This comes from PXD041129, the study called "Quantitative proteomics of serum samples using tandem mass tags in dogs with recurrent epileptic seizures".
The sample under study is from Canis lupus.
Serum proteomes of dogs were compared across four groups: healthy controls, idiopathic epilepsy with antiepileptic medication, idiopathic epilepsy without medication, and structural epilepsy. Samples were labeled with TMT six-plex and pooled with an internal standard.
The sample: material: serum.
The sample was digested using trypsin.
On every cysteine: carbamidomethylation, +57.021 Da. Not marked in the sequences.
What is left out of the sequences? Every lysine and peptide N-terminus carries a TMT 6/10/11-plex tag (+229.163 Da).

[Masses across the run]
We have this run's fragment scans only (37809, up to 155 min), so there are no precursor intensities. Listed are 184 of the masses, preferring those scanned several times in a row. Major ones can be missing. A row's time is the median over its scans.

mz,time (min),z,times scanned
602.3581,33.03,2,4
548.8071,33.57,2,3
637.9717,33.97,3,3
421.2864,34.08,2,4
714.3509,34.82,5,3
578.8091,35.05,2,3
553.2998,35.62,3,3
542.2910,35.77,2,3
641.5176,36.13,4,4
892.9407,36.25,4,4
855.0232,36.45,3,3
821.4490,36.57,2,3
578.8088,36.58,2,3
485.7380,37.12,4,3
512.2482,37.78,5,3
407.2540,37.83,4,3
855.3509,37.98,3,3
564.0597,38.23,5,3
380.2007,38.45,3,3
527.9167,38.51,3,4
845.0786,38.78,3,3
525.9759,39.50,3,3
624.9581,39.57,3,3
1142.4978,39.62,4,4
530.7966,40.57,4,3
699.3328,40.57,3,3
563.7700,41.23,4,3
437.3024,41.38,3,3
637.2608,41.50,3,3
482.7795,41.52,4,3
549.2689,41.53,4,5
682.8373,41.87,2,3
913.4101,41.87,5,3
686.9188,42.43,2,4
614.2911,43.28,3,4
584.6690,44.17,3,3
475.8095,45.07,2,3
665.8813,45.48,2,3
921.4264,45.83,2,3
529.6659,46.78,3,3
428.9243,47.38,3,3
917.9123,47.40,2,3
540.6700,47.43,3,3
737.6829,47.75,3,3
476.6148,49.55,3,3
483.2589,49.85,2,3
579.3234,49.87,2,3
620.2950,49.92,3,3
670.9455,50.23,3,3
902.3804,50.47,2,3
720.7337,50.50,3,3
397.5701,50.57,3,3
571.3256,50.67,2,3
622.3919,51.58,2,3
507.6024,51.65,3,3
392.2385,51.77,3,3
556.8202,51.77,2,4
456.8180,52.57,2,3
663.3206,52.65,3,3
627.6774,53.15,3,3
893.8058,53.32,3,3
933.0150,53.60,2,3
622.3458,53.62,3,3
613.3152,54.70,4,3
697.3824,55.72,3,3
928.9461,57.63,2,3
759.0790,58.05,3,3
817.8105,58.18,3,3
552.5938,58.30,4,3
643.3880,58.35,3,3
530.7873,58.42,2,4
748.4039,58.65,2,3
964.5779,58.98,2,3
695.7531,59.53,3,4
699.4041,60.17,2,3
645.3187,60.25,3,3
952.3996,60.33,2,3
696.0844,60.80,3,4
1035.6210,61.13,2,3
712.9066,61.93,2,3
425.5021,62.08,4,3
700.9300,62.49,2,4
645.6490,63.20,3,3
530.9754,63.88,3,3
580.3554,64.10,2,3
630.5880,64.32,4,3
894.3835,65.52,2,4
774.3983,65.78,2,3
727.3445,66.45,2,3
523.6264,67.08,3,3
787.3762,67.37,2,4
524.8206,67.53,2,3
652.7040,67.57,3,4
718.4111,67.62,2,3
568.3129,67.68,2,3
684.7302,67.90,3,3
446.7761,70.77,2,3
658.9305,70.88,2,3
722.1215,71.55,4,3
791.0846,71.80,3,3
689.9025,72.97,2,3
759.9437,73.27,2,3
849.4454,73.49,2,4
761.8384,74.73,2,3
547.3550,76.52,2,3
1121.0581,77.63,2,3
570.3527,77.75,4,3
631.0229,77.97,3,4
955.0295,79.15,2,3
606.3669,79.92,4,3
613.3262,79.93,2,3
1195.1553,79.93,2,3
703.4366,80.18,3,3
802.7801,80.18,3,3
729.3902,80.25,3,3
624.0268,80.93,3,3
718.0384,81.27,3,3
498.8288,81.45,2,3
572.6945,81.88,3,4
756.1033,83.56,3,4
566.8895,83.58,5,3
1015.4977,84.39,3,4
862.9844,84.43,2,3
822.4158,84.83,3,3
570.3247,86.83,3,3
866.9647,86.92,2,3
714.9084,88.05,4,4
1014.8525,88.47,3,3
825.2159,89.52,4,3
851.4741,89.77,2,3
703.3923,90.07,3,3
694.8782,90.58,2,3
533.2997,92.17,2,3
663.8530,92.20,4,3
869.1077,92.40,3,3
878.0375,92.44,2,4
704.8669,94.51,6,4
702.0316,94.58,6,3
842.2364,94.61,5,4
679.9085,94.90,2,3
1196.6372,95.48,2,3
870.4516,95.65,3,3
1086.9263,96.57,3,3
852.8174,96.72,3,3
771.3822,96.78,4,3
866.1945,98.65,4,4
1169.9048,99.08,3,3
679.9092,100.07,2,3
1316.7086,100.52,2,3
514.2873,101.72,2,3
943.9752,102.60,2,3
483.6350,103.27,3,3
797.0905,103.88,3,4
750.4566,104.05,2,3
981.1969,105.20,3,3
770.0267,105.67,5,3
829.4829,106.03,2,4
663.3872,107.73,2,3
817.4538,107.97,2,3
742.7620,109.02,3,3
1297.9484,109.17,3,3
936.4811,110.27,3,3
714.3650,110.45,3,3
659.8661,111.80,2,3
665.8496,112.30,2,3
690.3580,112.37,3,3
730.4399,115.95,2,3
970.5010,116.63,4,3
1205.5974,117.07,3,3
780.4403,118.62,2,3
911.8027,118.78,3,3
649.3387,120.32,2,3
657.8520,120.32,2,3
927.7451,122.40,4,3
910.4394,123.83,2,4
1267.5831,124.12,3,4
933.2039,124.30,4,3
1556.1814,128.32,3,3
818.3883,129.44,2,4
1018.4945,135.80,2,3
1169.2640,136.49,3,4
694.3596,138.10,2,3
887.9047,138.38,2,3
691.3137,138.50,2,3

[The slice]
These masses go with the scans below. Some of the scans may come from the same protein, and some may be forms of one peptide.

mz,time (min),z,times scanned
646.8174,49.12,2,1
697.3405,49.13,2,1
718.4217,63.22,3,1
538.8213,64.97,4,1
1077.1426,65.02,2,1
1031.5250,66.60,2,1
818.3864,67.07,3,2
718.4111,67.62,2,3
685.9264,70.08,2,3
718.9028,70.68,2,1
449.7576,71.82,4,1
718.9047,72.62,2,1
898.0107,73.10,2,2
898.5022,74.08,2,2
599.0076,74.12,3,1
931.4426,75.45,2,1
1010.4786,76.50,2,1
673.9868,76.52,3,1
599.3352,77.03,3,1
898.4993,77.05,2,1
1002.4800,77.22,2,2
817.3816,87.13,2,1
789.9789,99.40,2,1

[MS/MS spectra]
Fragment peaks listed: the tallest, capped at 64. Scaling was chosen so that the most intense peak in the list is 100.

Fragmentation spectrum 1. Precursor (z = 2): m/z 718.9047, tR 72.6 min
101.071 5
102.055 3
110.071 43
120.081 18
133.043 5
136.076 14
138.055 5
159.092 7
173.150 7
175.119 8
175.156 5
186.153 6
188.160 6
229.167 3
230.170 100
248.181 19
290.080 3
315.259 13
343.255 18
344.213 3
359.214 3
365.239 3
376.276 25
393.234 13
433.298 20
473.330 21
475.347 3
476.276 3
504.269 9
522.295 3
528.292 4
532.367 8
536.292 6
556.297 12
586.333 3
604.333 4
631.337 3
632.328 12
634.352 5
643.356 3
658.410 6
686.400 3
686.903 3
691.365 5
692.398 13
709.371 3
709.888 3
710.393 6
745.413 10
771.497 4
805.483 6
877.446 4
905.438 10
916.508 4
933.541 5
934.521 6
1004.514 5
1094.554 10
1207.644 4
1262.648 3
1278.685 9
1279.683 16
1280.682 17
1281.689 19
Annotation: immonium C(cam) 133.043; whole tag 230.170; a1 315.259; b1 343.255; y1 376.276; y2 433.298; y3 532.367; a3 604.333; b3 632.328; y4 692.398; precursor-17(2+) 710.393; b4 745.413; y5 805.483; a5 877.446; b5 905.438; y6 934.521; b6 1004.514; y7 1094.554
Sequence: LCQ[Deamidated]LCVGK
How sure: 0.99
From: Serotransferrin (INHCA, A0A8C0TKF4)

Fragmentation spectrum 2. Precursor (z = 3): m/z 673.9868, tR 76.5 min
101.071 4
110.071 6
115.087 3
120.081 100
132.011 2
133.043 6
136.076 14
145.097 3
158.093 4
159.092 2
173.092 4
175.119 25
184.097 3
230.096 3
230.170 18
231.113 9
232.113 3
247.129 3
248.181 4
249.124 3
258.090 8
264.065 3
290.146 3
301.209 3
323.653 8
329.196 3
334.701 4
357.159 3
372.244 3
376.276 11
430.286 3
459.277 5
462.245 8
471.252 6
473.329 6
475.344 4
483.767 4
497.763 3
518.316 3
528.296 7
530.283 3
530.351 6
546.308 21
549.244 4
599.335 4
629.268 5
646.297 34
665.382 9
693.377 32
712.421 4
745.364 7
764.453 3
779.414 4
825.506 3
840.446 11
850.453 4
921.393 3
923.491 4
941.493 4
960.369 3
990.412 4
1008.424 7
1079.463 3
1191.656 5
Annotation: -
Sequence: unassigned

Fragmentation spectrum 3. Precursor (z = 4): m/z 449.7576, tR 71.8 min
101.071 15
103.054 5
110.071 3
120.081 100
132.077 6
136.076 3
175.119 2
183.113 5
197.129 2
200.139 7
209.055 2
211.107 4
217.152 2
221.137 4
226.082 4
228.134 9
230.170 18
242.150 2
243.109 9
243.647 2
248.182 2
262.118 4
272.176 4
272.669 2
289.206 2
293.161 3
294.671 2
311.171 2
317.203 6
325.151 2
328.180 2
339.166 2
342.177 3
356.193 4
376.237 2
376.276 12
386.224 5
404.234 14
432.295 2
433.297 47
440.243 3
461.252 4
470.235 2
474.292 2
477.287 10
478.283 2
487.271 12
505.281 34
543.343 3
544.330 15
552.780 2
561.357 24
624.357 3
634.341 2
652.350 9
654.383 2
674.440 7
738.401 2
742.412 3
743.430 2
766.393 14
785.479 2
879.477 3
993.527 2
Annotation: immonium Q 101.071; immonium F 120.081; internal NL-28 200.139; y2(2+) 217.152; internal NL 228.134; whole tag 230.170; internal QL 242.150; internal NQ 243.109; internal FN 262.118; y3-17(2+) 272.669; a1 289.206; b1 317.203; internal NLN 342.177; internal LNQ 356.193; a2 376.237; y1 376.276; b2-18 386.224; b2 404.234; y2 433.297; internal NLNQ 470.235; a3 477.287; b3-18 487.271; b3 505.281; y3-18 543.343; y3-17 544.330; y3 561.357; a4 624.357; b4-18 634.341; b4 652.350; y4 674.440; a5 738.401; b5 766.393; y5-17 785.479; b6 879.477; b7 993.527
Sequence: SSTFNLNQLQGK at M+1
How sure: 0.98
From: Serotransferrin (INHCA, A0A8C0TKF4)

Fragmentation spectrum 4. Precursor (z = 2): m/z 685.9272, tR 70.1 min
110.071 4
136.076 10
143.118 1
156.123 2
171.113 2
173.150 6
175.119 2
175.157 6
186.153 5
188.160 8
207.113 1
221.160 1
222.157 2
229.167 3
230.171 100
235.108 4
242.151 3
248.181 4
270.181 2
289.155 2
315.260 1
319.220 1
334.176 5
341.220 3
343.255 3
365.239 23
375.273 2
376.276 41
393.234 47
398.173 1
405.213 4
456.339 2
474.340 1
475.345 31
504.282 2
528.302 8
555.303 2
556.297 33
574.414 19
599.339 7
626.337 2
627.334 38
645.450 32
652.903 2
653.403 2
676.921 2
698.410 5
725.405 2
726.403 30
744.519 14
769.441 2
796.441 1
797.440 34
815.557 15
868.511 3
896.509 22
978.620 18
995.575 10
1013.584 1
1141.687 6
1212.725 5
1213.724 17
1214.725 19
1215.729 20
Annotation: immonium Y 136.076; internal AV-28 143.118; internal AV 171.113; internal YA-28 207.113; whole tag 230.171; internal YA 235.108; internal AVA 242.151; internal VAV 270.181; internal YAV 334.176; internal AVAV 341.220; a1 365.239; y1 376.276; b1 393.234; internal YAVA 405.213; y2 475.345; a2 528.302; b2 556.297; y3 574.414; a3 599.339; b3 627.334; y4 645.450; precursor-18(2+) 676.921; a4 698.410; b4 726.403; y5 744.519; a5 769.441; b5 797.440; y6 815.557; a6 868.511; b6 896.509; y7 978.620; b7 995.575
Sequence: YYAVAVVK
How sure: 0.99
From: Serotransferrin (INHCA, A0A8C0TKF4)

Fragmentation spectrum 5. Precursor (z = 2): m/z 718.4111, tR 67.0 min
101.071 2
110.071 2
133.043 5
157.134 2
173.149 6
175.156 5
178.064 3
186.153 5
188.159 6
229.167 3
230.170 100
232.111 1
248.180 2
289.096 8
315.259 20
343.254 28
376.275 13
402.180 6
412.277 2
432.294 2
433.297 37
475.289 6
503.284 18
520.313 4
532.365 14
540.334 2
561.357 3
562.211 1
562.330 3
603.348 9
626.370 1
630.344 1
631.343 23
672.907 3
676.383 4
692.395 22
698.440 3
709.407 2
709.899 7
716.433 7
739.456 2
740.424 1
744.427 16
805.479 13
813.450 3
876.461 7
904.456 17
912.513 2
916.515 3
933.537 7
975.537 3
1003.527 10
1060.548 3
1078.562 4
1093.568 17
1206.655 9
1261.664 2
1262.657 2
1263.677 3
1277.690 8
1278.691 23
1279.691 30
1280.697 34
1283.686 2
Compared with scan 1, the neutral mass is about 0.99 Da lighter. Shared peaks include that scan's b1, y1, y2, y3, y4 and y5. Moved by the same mass: that scan's b3 to 631.343, b4 to 744.427, b5 to 904.456, b6 to 1003.527, y6 to 933.537.
Annotation: immonium Q 101.071; immonium C(cam) 133.043; whole tag 230.170; internal CQ 289.096; a1 315.259; b1 343.254; y1 376.275; internal CQL 402.180; y2 433.297; a2 475.289; b2 503.284; y3 532.365; internal CQLC 562.211; a3 603.348; b3 631.343; y4 692.395; precursor-18(2+) 709.407; precursor-17(2+) 709.899; a4 716.433; b4 744.427; y5 805.479; a5 876.461; b5 904.456; y6-17 916.515; y6 933.537; a6 975.537; b6 1003.527; b7 1060.548; y7 1093.568
Sequence: LCQLCVGK
How sure: 0.99
From: Serotransferrin (INHCA, A0A8C0TKF4)

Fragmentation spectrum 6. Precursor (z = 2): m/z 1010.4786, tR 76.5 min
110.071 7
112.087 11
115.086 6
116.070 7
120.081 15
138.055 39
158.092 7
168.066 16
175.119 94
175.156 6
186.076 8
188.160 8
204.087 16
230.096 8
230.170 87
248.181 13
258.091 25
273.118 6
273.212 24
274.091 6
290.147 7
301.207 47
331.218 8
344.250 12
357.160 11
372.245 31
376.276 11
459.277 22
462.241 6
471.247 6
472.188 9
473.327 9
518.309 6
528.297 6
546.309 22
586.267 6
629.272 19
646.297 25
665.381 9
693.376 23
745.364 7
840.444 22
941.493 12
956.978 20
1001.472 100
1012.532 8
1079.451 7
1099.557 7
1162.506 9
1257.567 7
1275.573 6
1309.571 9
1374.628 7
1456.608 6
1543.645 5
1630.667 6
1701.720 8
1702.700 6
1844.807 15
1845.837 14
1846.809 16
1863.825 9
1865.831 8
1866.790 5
Annotation: -
Sequence: no reliable match

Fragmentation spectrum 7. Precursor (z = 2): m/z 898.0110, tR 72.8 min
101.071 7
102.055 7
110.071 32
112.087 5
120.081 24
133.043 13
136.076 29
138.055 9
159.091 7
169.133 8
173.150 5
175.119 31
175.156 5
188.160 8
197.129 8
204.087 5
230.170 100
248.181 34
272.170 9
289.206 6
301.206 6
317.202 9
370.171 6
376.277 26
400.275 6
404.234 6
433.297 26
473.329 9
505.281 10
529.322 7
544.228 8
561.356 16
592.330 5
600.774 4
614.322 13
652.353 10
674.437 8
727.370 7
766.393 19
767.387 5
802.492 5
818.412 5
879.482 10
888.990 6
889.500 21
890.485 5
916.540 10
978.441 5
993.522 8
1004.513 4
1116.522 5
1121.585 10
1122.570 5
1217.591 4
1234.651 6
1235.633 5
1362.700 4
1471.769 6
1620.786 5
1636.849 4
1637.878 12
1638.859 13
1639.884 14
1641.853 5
Annotation: immonium Q 101.071; immonium F 120.081; whole tag 230.170; a1 289.206; b1 317.202; y1 376.277; b2 404.234; y2 433.297; b3 505.281; y3 561.356; b4 652.353; y4 674.437; b5 766.393; y5 802.492; b6 879.482; precursor-18(2+) 888.990; precursor-17(2+) 889.500; y6 916.540; b7 993.522; b8 1121.585; b9 1234.651; b10 1362.700
Sequence: SSTFNLNQLQGK
How sure: 0.99
From: Serotransferrin (INHCA, A0A8C0TKF4)

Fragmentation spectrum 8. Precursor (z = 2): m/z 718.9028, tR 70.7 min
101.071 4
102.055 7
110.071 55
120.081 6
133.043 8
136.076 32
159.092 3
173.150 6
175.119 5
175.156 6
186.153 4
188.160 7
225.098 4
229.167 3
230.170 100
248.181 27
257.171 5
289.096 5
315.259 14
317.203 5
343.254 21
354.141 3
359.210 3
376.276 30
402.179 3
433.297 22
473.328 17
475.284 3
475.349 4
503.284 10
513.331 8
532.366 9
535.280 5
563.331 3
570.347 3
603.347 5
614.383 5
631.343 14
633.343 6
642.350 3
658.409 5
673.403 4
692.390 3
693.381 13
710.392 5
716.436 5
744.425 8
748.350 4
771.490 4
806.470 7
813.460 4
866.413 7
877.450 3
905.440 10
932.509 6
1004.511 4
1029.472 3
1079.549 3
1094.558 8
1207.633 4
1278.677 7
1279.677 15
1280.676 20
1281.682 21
Annotation: -
Sequence: no reliable match

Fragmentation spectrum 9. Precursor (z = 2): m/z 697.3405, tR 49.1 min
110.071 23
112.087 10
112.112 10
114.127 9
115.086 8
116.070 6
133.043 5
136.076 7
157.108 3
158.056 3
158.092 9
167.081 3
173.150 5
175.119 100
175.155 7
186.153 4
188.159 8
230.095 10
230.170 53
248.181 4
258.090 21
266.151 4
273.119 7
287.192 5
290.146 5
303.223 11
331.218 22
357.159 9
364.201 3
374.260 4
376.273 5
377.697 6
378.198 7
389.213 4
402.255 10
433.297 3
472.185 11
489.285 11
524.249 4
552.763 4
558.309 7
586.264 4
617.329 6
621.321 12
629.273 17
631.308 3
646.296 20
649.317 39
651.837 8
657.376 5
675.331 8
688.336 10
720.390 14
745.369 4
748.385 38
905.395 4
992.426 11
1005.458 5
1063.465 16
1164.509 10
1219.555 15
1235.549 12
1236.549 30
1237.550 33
Annotation: immonium R-17 112.087; immonium C(cam) 133.043; y1-18 157.108; y1-17 158.092; y1 175.119; internal PC-28 230.095; whole tag 230.170; internal PC 258.090; y2-17 273.119; y2 290.146; a1 303.223; b1 331.218; internal CVP 357.159; a2 374.260; y3 389.213; b2 402.255; internal PCVD 472.185; b3 489.285; a4 621.321; y5-17 629.273; b4-18 631.308; y5 646.296; b4 649.317; precursor-18(2+) 688.336; a5 720.390; y6 745.369; b5 748.385; y7 905.395; y8 992.426; y9 1063.465; b9 1219.555
Sequence: TASCVPCVDR
How sure: 0.99
From: Serotransferrin (INHCA, A0A8C0TKF4)

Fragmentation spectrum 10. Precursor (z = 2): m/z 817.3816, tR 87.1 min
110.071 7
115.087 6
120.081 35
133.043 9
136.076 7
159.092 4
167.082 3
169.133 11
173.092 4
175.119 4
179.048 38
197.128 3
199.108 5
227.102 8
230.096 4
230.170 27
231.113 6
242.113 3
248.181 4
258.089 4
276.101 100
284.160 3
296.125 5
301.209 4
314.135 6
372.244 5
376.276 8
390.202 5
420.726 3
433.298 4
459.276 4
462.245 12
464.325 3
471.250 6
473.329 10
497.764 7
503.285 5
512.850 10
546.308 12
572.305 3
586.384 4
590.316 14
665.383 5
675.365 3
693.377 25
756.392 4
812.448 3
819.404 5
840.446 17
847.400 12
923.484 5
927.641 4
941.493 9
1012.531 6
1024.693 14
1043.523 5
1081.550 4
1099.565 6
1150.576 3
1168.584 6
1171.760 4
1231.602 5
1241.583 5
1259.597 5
Annotation: immonium F 120.081; immonium C(cam) 133.043; internal VP-28 169.133; internal TA 173.092; y1 179.048; internal VP 197.128; whole tag 230.170; y2-18 258.089; y2 276.101; b1 301.209; b2 372.244; b3 459.276; b4 546.308; a5 665.383; b5-18 675.365; b5 693.377; a6 812.448; b6 840.446; b7-18 923.484; b7 941.493; b8 1012.531; b9-18 1081.550; b9 1099.565; a10 1231.602; b10-18 1241.583; b10 1259.597
Sequence: AASSFFTASCVPC
How sure: 0.99
From: Serotransferrin (INHCA, A0A8C0TKF4)

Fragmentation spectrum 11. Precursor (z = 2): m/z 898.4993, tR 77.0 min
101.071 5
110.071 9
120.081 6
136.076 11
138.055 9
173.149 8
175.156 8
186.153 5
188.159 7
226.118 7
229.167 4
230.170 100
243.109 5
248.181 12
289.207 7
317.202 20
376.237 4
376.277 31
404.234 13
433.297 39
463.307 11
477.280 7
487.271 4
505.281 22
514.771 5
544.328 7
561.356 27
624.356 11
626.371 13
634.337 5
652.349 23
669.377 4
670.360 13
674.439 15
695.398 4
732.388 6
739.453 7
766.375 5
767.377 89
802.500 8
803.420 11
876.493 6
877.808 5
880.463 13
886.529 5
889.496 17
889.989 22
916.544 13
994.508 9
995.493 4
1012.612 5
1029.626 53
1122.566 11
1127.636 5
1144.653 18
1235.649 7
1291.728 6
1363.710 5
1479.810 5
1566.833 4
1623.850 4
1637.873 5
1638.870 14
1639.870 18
Compared with scan 7, the neutral mass is about 0.98 Da heavier. Recurring here: that scan's b3, b4, y1, y2, y3, y4, y5 and y6. Moved by the same mass: that scan's b5 to 767.377, b6 to 880.463, b7 to 994.508, b8 to 1122.566, b9 to 1235.649.
Annotation: immonium Q 101.071; immonium F 120.081; whole tag 230.170; internal NQ 243.109; a1 289.207; b1 317.202; a2 376.237; y1 376.277; b2 404.234; y2 433.297; b3-18 487.271; b3 505.281; y3-17 544.328; y3 561.356; a4 624.356; b4-18 634.337; b4 652.349; y4 674.439; b5 767.377; y5 802.500; b6 880.463; precursor-18(2+) 889.496; precursor-17(2+) 889.989; y6 916.544; b7 994.508; y7-17 1012.612; y7 1029.626; b8 1122.566; y8-17 1127.636; y8 1144.653; b9 1235.649; y9 1291.728; b10 1363.710; y11 1479.810
Sequence: SSTFN[Deamidated]LNQLQGK
How sure: 0.99
From: Serotransferrin (INHCA, A0A8C0TKF4)

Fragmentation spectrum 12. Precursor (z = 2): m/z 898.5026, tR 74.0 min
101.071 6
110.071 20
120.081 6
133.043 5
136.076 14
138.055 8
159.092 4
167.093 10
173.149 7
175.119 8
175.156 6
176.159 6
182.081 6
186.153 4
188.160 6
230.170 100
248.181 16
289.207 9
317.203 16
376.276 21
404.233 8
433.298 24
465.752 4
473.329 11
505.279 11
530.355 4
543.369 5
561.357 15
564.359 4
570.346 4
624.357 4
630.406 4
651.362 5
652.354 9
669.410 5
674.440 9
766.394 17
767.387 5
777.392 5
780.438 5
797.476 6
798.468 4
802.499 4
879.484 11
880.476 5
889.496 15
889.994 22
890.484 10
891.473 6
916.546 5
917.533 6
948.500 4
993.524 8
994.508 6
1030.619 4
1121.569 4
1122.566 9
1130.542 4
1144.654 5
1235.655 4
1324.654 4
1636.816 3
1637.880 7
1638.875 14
Same precursor as scan 11, but 3 min earlier. A modification may sit on another residue here, which would move the fragments between the two sites. Recurring here: scan 11's b8, b9, y1, y2, y3, y4, y5 and y8.
Annotation: immonium Q 101.071; immonium F 120.081; whole tag 230.170; a1 289.207; b1 317.203; y1 376.276; b2 404.233; y2 433.298; b3 505.279; y3 561.357; a4 624.357; b4 652.354; y4 674.440; b5 766.394; y5 802.499; b6 879.484; precursor-18(2+) 889.496; precursor-17(2+) 889.994; y6 917.533; b7 994.508; y7 1030.619; b8 1122.566; y8 1144.654; b9 1235.655
Sequence: SSTFNLN[Deamidated]QLQGK
How sure: 0.95
From: Serotransferrin (INHCA, A0A8C0TKF4)

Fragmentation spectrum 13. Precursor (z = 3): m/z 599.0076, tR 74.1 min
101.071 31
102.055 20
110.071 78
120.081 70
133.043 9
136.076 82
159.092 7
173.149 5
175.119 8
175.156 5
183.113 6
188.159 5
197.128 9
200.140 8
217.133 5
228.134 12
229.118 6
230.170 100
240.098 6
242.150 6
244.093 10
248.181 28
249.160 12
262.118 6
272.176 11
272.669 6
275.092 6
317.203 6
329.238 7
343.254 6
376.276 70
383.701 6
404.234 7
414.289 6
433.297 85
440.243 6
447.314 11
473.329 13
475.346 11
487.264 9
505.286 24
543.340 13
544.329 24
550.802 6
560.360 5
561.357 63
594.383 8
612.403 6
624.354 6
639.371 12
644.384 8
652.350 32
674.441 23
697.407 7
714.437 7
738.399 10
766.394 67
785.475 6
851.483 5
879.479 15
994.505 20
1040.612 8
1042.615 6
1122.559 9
The same neutral mass as scan 7, in a different charge state. Shared peaks include scan 7's b3, b4, b5, b6, y1, y2, y3 and y4.
Annotation: immonium Q 101.071; immonium F 120.081; internal NL-28 200.140; internal NL 228.134; whole tag 230.170; internal QL 242.150; internal FN 262.118; y3-17(2+) 272.669; b1 317.203; y1 376.276; b2 404.234; y2 433.297; b3 505.286; y3-17 544.329; y3 561.357; a4 624.354; b4 652.350; y4 674.441; a5 738.399; b5 766.394; y5-17 785.475; a6 851.483; b6 879.479
Sequence: SSTFNLNQLQGK
How sure: 0.99
From: Serotransferrin (INHCA, A0A8C0TKF4)

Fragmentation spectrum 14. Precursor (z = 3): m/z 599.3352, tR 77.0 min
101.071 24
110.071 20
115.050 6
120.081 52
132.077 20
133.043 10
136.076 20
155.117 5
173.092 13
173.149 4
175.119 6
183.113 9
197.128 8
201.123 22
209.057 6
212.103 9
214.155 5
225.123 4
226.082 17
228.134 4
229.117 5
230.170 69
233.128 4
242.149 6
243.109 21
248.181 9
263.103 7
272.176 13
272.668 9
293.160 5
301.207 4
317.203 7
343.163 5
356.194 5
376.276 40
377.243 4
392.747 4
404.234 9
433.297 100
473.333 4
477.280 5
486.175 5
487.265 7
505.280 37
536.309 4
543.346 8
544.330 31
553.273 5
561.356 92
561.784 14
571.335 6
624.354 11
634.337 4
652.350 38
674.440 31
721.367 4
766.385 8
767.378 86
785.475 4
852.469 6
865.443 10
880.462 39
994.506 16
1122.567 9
The same neutral mass as scan 11, in a different charge state and at about the same time. The peaks in common include scan 11's b5, b6, b7, b8, y1, y2, y3 and y4.
Annotation: immonium Q 101.071; immonium F 120.081; internal N[Deamidated]L-28 201.123; internal QL-28 214.155; internal LN 228.134; internal N[Deamidated]L 229.117; whole tag 230.170; internal QL 242.149; internal NQ 243.109; internal FN[Deamidated] 263.103; y3-17(2+) 272.668; b1 317.203; internal N[Deamidated]LN 343.163; internal LNQ 356.194; y1 376.276; b2 404.234; y2 433.297; b3 505.280; y3-18 543.346; y3-17 544.330; y3 561.356; a4 624.354; b4-18 634.337; b4 652.350; y4 674.440; b5 767.378; y5-17 785.475; a6 852.469; b6 880.462; b7 994.506; b8 1122.567
Sequence: SSTFN[Deamidated]LNQLQGK
How sure: 0.99
From: Serotransferrin (INHCA, A0A8C0TKF4)

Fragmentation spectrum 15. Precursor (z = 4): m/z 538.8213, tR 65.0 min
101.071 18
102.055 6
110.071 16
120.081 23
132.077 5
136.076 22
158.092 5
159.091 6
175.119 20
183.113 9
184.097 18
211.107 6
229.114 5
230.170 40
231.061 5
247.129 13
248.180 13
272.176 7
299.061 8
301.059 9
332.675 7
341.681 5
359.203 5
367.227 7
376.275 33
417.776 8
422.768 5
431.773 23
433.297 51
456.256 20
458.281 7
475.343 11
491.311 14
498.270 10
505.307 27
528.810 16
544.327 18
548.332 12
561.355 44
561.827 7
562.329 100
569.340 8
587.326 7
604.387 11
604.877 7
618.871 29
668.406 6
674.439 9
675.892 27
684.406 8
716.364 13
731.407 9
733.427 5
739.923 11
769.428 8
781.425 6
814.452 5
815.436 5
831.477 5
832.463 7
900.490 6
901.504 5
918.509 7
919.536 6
Compared with scan 7, this peptide measures about 357.25 Da heavier. Shared peaks include that scan's y1, y2, y3 and y4.
Annotation: immonium Q 101.071; immonium F 120.081; whole tag 230.170; y1 376.275; b4-18(2+) 422.768; b4(2+) 431.773; y2 433.297; b5(2+) 505.307; y3-17 544.327; y3 561.355; b6(2+) 562.329; b7(2+) 618.871; y4 674.439; b8(2+) 675.892; b9-17(2+) 731.407; b9(2+) 739.923
Sequence: KSSTFNLNQLQGK
How sure: 0.99
From: Serotransferrin (INHCA, A0A8C0TKF4)

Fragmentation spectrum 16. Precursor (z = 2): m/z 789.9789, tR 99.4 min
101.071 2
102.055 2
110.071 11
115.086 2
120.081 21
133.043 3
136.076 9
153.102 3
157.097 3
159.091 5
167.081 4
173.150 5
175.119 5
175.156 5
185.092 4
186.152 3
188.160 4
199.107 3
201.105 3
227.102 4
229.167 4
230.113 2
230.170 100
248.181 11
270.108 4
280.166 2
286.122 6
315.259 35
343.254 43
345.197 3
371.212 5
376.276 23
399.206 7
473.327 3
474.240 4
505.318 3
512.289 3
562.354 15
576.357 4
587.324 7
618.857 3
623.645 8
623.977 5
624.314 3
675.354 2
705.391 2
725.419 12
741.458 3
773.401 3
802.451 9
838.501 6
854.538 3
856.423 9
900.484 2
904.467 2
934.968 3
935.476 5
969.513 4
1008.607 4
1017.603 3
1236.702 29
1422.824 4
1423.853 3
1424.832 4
Annotation: immonium Y 136.076; immonium W 159.091; whole tag 230.170; internal PMG 286.122; a1 315.259; b1 343.254; y1 376.276; internal PMGL 399.206; internal PMGLL 512.289; y2 562.354; y8(2+) 618.857; internal PMGLLY 675.354; y3 725.419; b5 741.458; y4 838.501; b6 854.538; y6 1008.607; b7 1017.603; y8 1236.702
Sequence: IPMGLLYWK
How sure: 0.99
From: Serotransferrin (INHCA, A0A8C0TKF4)

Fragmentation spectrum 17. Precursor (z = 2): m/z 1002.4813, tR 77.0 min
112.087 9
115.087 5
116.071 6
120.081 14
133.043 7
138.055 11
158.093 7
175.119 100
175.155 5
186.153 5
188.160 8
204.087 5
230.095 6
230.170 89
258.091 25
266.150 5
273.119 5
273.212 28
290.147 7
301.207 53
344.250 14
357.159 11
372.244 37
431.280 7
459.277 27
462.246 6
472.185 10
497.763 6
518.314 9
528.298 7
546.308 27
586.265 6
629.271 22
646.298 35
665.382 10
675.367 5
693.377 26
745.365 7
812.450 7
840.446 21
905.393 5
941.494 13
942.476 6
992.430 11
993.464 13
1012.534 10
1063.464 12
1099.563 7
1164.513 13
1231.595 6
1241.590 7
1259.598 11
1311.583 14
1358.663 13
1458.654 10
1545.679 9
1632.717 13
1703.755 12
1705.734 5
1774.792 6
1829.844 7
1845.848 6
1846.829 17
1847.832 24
Relative to scan 10, this peptide measures about 370.20 Da heavier. The peaks in common include scan 10's b3, b4, b5, b6, b7, b8, b9 and b10. Moved by the same mass: scan 10's y2 to 646.298 (y5 here).
Annotation: immonium R-17 112.087; immonium F 120.081; immonium C(cam) 133.043; y1-17 158.093; y1 175.119; internal PC-28 230.095; whole tag 230.170; internal PC 258.091; y2-17 273.119; a1 273.212; y2 290.147; b1 301.207; a2 344.250; internal CVP 357.159; b2 372.244; a3 431.280; b3 459.277; internal PCVD 472.185; a4 518.314; b4-18 528.298; b4 546.308; y5-17 629.271; y5 646.298; a5 665.382; b5-18 675.367; b5 693.377; y6 745.365; a6 812.450; b6 840.446; y7 905.393; b7 941.494; y8 992.430; b8 1012.534; y9 1063.464; b9 1099.563; y10 1164.513; a10 1231.595; b10-18 1241.590; b10 1259.598; y11 1311.583; b11 1358.663; y12 1458.654; y13 1545.679; y14 1632.717; y15 1703.755; b15 1829.844
Sequence: AASSFFTASCVPCVDR
How sure: 0.99
From: Serotransferrin (INHCA, A0A8C0TKF4)

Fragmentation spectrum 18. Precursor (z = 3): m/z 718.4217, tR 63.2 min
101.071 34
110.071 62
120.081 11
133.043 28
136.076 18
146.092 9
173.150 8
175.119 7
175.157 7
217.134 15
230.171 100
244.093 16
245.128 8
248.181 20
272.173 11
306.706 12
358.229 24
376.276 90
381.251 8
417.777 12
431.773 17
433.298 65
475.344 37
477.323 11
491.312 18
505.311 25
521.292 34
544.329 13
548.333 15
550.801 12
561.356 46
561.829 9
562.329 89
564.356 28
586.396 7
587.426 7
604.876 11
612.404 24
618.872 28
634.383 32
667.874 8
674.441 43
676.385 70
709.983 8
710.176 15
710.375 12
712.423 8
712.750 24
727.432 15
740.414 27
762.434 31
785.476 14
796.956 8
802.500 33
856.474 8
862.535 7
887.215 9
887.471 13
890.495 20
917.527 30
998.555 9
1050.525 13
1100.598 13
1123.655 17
Against scan 15, the neutral mass is about 0.99 Da heavier. Recurring here: scan 15's b4(2+), b5(2+), b6(2+), b7(2+), y1, y2, y3 and y4. Moved by the same mass, divided by the ion's charge: that scan's b8(2+) to 676.385, b9(2+) to 740.414.
Annotation: immonium Q 101.071; immonium F 120.081; whole tag 230.171; internal N[Deamidated]Q 244.093; y1 376.276; b3(2+) 381.251; b4(2+) 431.773; y2 433.298; b5(2+) 505.311; y3-17 544.329; y3 561.356; b6(2+) 562.329; b1 587.426; b7(2+) 618.872; b8-17(2+) 667.874; y4 674.441; b8(2+) 676.385; precursor-18(3+) 712.423; precursor-17(3+) 712.750; b9(2+) 740.414; y5-17 785.476; b10(2+) 796.956; y5 802.500; b4 862.535; y6 917.527; b6 1123.655
Sequence: KSSTFNLN[Deamidated]QLQGK
How sure: 0.99
From: Serotransferrin (INHCA, A0A8C0TKF4)

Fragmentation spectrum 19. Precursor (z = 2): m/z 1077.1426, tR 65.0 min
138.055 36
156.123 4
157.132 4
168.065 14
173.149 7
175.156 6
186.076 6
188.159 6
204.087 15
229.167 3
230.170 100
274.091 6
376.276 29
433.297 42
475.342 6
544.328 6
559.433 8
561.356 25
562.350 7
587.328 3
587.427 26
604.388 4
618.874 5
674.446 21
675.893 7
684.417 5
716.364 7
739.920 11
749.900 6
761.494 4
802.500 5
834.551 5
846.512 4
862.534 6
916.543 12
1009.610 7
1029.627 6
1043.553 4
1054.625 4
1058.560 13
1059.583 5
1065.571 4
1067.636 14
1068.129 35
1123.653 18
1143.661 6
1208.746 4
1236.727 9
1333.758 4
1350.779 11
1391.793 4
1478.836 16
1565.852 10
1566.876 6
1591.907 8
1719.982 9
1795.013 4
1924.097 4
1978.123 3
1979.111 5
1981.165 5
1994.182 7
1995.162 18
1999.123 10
Annotation: whole tag 230.170; y1 376.276; y2 433.297; y3-17 544.328; a1 559.433; y3 561.356; b1 587.427; b7(2+) 618.874; y4 674.446; b8(2+) 675.893; b9(2+) 739.920; b3 761.494; y5 802.500; a4 834.551; b4 862.534; y6 916.543; b5 1009.610; y7 1029.627; precursor-18(2+) 1067.636; precursor-17(2+) 1068.129; b6 1123.653; y8 1143.661; a7 1208.746; b7 1236.727; b8-17 1333.758; b8 1350.779; y10 1391.793; b9 1478.836; y12 1565.852; b10 1591.907; b11 1719.982
Sequence: KSSTFNLNQLQGK at M+1
How sure: 0.99
From: Serotransferrin (INHCA, A0A8C0TKF4)

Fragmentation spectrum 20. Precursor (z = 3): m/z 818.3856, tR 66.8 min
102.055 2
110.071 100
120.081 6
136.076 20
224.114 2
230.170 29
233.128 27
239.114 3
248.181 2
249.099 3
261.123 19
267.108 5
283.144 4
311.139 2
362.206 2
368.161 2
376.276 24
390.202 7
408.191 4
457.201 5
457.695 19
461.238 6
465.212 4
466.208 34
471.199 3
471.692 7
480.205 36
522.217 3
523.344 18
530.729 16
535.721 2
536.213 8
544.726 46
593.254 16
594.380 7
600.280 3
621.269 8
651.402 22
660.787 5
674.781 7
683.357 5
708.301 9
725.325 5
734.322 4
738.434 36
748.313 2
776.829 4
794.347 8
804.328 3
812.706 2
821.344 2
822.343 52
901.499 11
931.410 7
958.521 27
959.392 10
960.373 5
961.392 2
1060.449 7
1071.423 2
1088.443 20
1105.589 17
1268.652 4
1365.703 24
Annotation: immonium E 102.055; immonium H 110.071; immonium F 120.081; immonium Y 136.076; whole tag 230.170; internal PY-28 233.128; internal HE-28 239.114; internal HE-18 249.099; internal PY 261.123; internal HE 267.108; internal YF-28 283.144; internal YF 311.139; a1 362.206; internal YFG 368.161; y1 376.276; b1 390.202; internal PYF 408.191; b2 461.238; internal PYFG 465.212; b6-18(2+) 471.199; b6-17(2+) 471.692; b6(2+) 480.205; y2 523.344; b7-18(2+) 535.721; b7-17(2+) 536.213; b7(2+) 544.726; b8(2+) 593.254; y3 594.380; b3 621.269; y4 651.402; b9(2+) 674.781; y10(2+) 683.357; b4 708.301; y5 738.434; b10(2+) 748.313; b11(2+) 776.829; a5 794.347; b5-18 804.328; precursor-17(3+) 812.706; b5 822.343; y6 901.499; y7 958.521; a7 1060.449; b7-17 1071.423; b7 1088.443; y8 1105.589; y9 1268.652; y10 1365.703
Sequence: CACSNHEPYFGYSGAFK
How sure: 0.99
From: Serotransferrin (INHCA, A0A8C0TKF4)

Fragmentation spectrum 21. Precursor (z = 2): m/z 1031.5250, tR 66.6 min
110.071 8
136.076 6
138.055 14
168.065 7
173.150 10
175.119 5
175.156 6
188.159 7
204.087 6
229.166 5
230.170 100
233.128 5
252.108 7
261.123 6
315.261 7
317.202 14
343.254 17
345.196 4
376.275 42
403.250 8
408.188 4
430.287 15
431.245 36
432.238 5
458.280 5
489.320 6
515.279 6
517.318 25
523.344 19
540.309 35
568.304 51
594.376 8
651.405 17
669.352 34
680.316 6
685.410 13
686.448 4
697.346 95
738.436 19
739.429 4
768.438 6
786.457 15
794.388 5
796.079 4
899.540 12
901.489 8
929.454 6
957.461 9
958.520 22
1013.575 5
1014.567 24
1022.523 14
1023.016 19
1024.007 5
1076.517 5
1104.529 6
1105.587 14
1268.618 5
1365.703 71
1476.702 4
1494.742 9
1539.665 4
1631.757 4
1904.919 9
Compared with scan 20, the neutral mass is about 391.10 Da lighter. Shared peaks include that scan's y2, y3, y4, y5, y6, y7, y8 and y10. Moved by the same mass: scan 20's b4 to 317.202 (b1 here), b5 to 431.245 (b2 here), b7 to 697.346 (b4 here).
Annotation: immonium H 110.071; immonium Y 136.076; whole tag 230.170; internal PY-28 233.128; internal NH 252.108; internal PY 261.123; b1 317.202; y1 376.275; a2 403.250; internal PYF 408.188; b2 431.245; y2 523.344; a3 540.309; b3 568.304; y3 594.376; y4 651.405; a4 669.352; b4-17 680.316; b4 697.346; y5 738.436; y6 901.489; b6 957.461; y7 958.520; precursor-18(2+) 1022.523; precursor-17(2+) 1023.016; b7 1104.529; y8 1105.587; y10 1365.703; y11 1494.742
Sequence: SNHEPYFGYSGAFK
How sure: 0.99
From: Serotransferrin (INHCA, A0A8C0TKF4)

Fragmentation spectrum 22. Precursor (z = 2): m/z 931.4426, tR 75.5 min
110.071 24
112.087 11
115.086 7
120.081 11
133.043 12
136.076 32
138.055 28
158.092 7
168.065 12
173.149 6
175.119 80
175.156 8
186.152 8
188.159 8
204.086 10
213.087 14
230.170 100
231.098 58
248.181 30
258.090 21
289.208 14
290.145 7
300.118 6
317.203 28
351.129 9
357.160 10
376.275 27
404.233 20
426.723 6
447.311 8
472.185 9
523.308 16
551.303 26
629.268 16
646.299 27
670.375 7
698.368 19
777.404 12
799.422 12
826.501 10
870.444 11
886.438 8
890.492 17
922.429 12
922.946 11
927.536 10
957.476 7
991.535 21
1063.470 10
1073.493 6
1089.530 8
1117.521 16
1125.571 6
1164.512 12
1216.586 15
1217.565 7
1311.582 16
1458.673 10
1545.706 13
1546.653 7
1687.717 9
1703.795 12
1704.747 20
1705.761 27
Compared with scan 17, the neutral mass is about 142.08 Da lighter. Shared peaks include scan 17's y1, y2, y5, y9, y10, y11, y12 and y13. Shifted by that mass: that scan's b3 to 317.203 (b1 here), b4 to 404.233 (b2 here), b5 to 551.303 (b3 here), b6 to 698.368 (b4 here), b7 to 799.422 (b5 here).
Annotation: immonium R-17 112.087; immonium F 120.081; immonium C(cam) 133.043; y1-17 158.092; y1 175.119; whole tag 230.170; a1 289.208; y2 290.145; b1 317.203; internal CVP 357.160; b2 404.233; internal PCVD 472.185; a3 523.308; b3 551.303; y5-17 629.268; y5 646.299; a4 670.375; b4 698.368; b5 799.422; b6 870.444; precursor-18(2+) 922.429; precursor-17(2+) 922.946; b7 957.476; y9 1063.470; a8 1089.530; b8 1117.521; y10 1164.512; b9 1216.586; y11 1311.582; y12 1458.673; y13 1545.706
Sequence: SSFFTASCVPCVDR
How sure: 0.99
From: Serotransferrin (INHCA, A0A8C0TKF4)

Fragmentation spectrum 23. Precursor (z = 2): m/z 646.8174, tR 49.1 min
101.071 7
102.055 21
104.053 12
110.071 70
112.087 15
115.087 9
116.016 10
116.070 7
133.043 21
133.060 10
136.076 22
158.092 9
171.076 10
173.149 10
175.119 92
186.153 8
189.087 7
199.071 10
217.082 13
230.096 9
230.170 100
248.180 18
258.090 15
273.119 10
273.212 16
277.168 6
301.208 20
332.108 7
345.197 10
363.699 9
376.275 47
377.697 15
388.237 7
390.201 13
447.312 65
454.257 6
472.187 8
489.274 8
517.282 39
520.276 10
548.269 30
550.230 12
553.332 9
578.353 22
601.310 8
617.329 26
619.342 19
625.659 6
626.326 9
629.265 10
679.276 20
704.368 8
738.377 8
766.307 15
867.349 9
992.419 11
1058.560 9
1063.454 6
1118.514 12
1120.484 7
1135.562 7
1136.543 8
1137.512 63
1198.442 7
Compared with scan 9, the neutral mass is about 101.05 Da lighter. The peaks in common include that scan's y1 and y8. Moved by the same mass: that scan's b2 to 301.208 (b1 here), b3 to 388.237 (b2 here), b4 to 548.269 (b3 here), b9 to 1118.514 (b8 here).
Annotation: immonium R-17 112.087; immonium C(cam) 133.043; y1-17 158.092; y1 175.119; whole tag 230.170; y2-17 273.119; a1 273.212; b1 301.208; b2 388.237; a3 520.276; b3 548.269; y5-17 629.265; y8 992.419; b8 1118.514
Sequence: ASCVPCVDR
How sure: 0.95
From: Serotransferrin (INHCA, A0A8C0TKF4)

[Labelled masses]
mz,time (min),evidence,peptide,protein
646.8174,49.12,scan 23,ASCVPCVDR,INHCA
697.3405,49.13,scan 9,TASCVPCVDR,INHCA
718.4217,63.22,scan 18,KSSTFNLN[Deamidated]QLQGK,INHCA
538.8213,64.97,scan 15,KSSTFNLNQLQGK,INHCA
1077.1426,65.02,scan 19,KSSTFNLNQLQGK at M+1,INHCA
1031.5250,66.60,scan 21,SNHEPYFGYSGAFK,INHCA
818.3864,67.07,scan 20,CACSNHEPYFGYSGAFK,INHCA
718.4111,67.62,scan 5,LCQLCVGK,INHCA
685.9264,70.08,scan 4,YYAVAVVK,INHCA
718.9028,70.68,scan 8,unknown,-
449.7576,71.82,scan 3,SSTFNLNQLQGK at M+1,INHCA
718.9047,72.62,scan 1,LCQ[Deamidated]LCVGK,INHCA
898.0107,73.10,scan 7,SSTFNLNQLQGK,INHCA
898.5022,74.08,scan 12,SSTFNLN[Deamidated]QLQGK,INHCA
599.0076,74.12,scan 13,SSTFNLNQLQGK,INHCA
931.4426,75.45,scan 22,SSFFTASCVPCVDR,INHCA
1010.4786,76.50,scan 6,unknown,-
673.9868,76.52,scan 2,unknown,-
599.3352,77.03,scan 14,SSTFN[Deamidated]LNQLQGK,INHCA
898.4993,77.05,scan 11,SSTFN[Deamidated]LNQLQGK,INHCA
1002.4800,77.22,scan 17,AASSFFTASCVPCVDR,INHCA
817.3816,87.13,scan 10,AASSFFTASCVPC,INHCA
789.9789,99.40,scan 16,IPMGLLYWK,INHCA

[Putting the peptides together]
- Scans 1, 3, 4, 5, 7, 9, 10, 11, 12, 13, 14, 15, 16, 17, 18, 19, 20, 21, 22 and 23: 12 peptides of Serotransferrin (INHCA, A0A8C0TKF4). These scans cover residues 163-183, 198-206, 217-232, 238-245 and 250-266 of its 756 residues.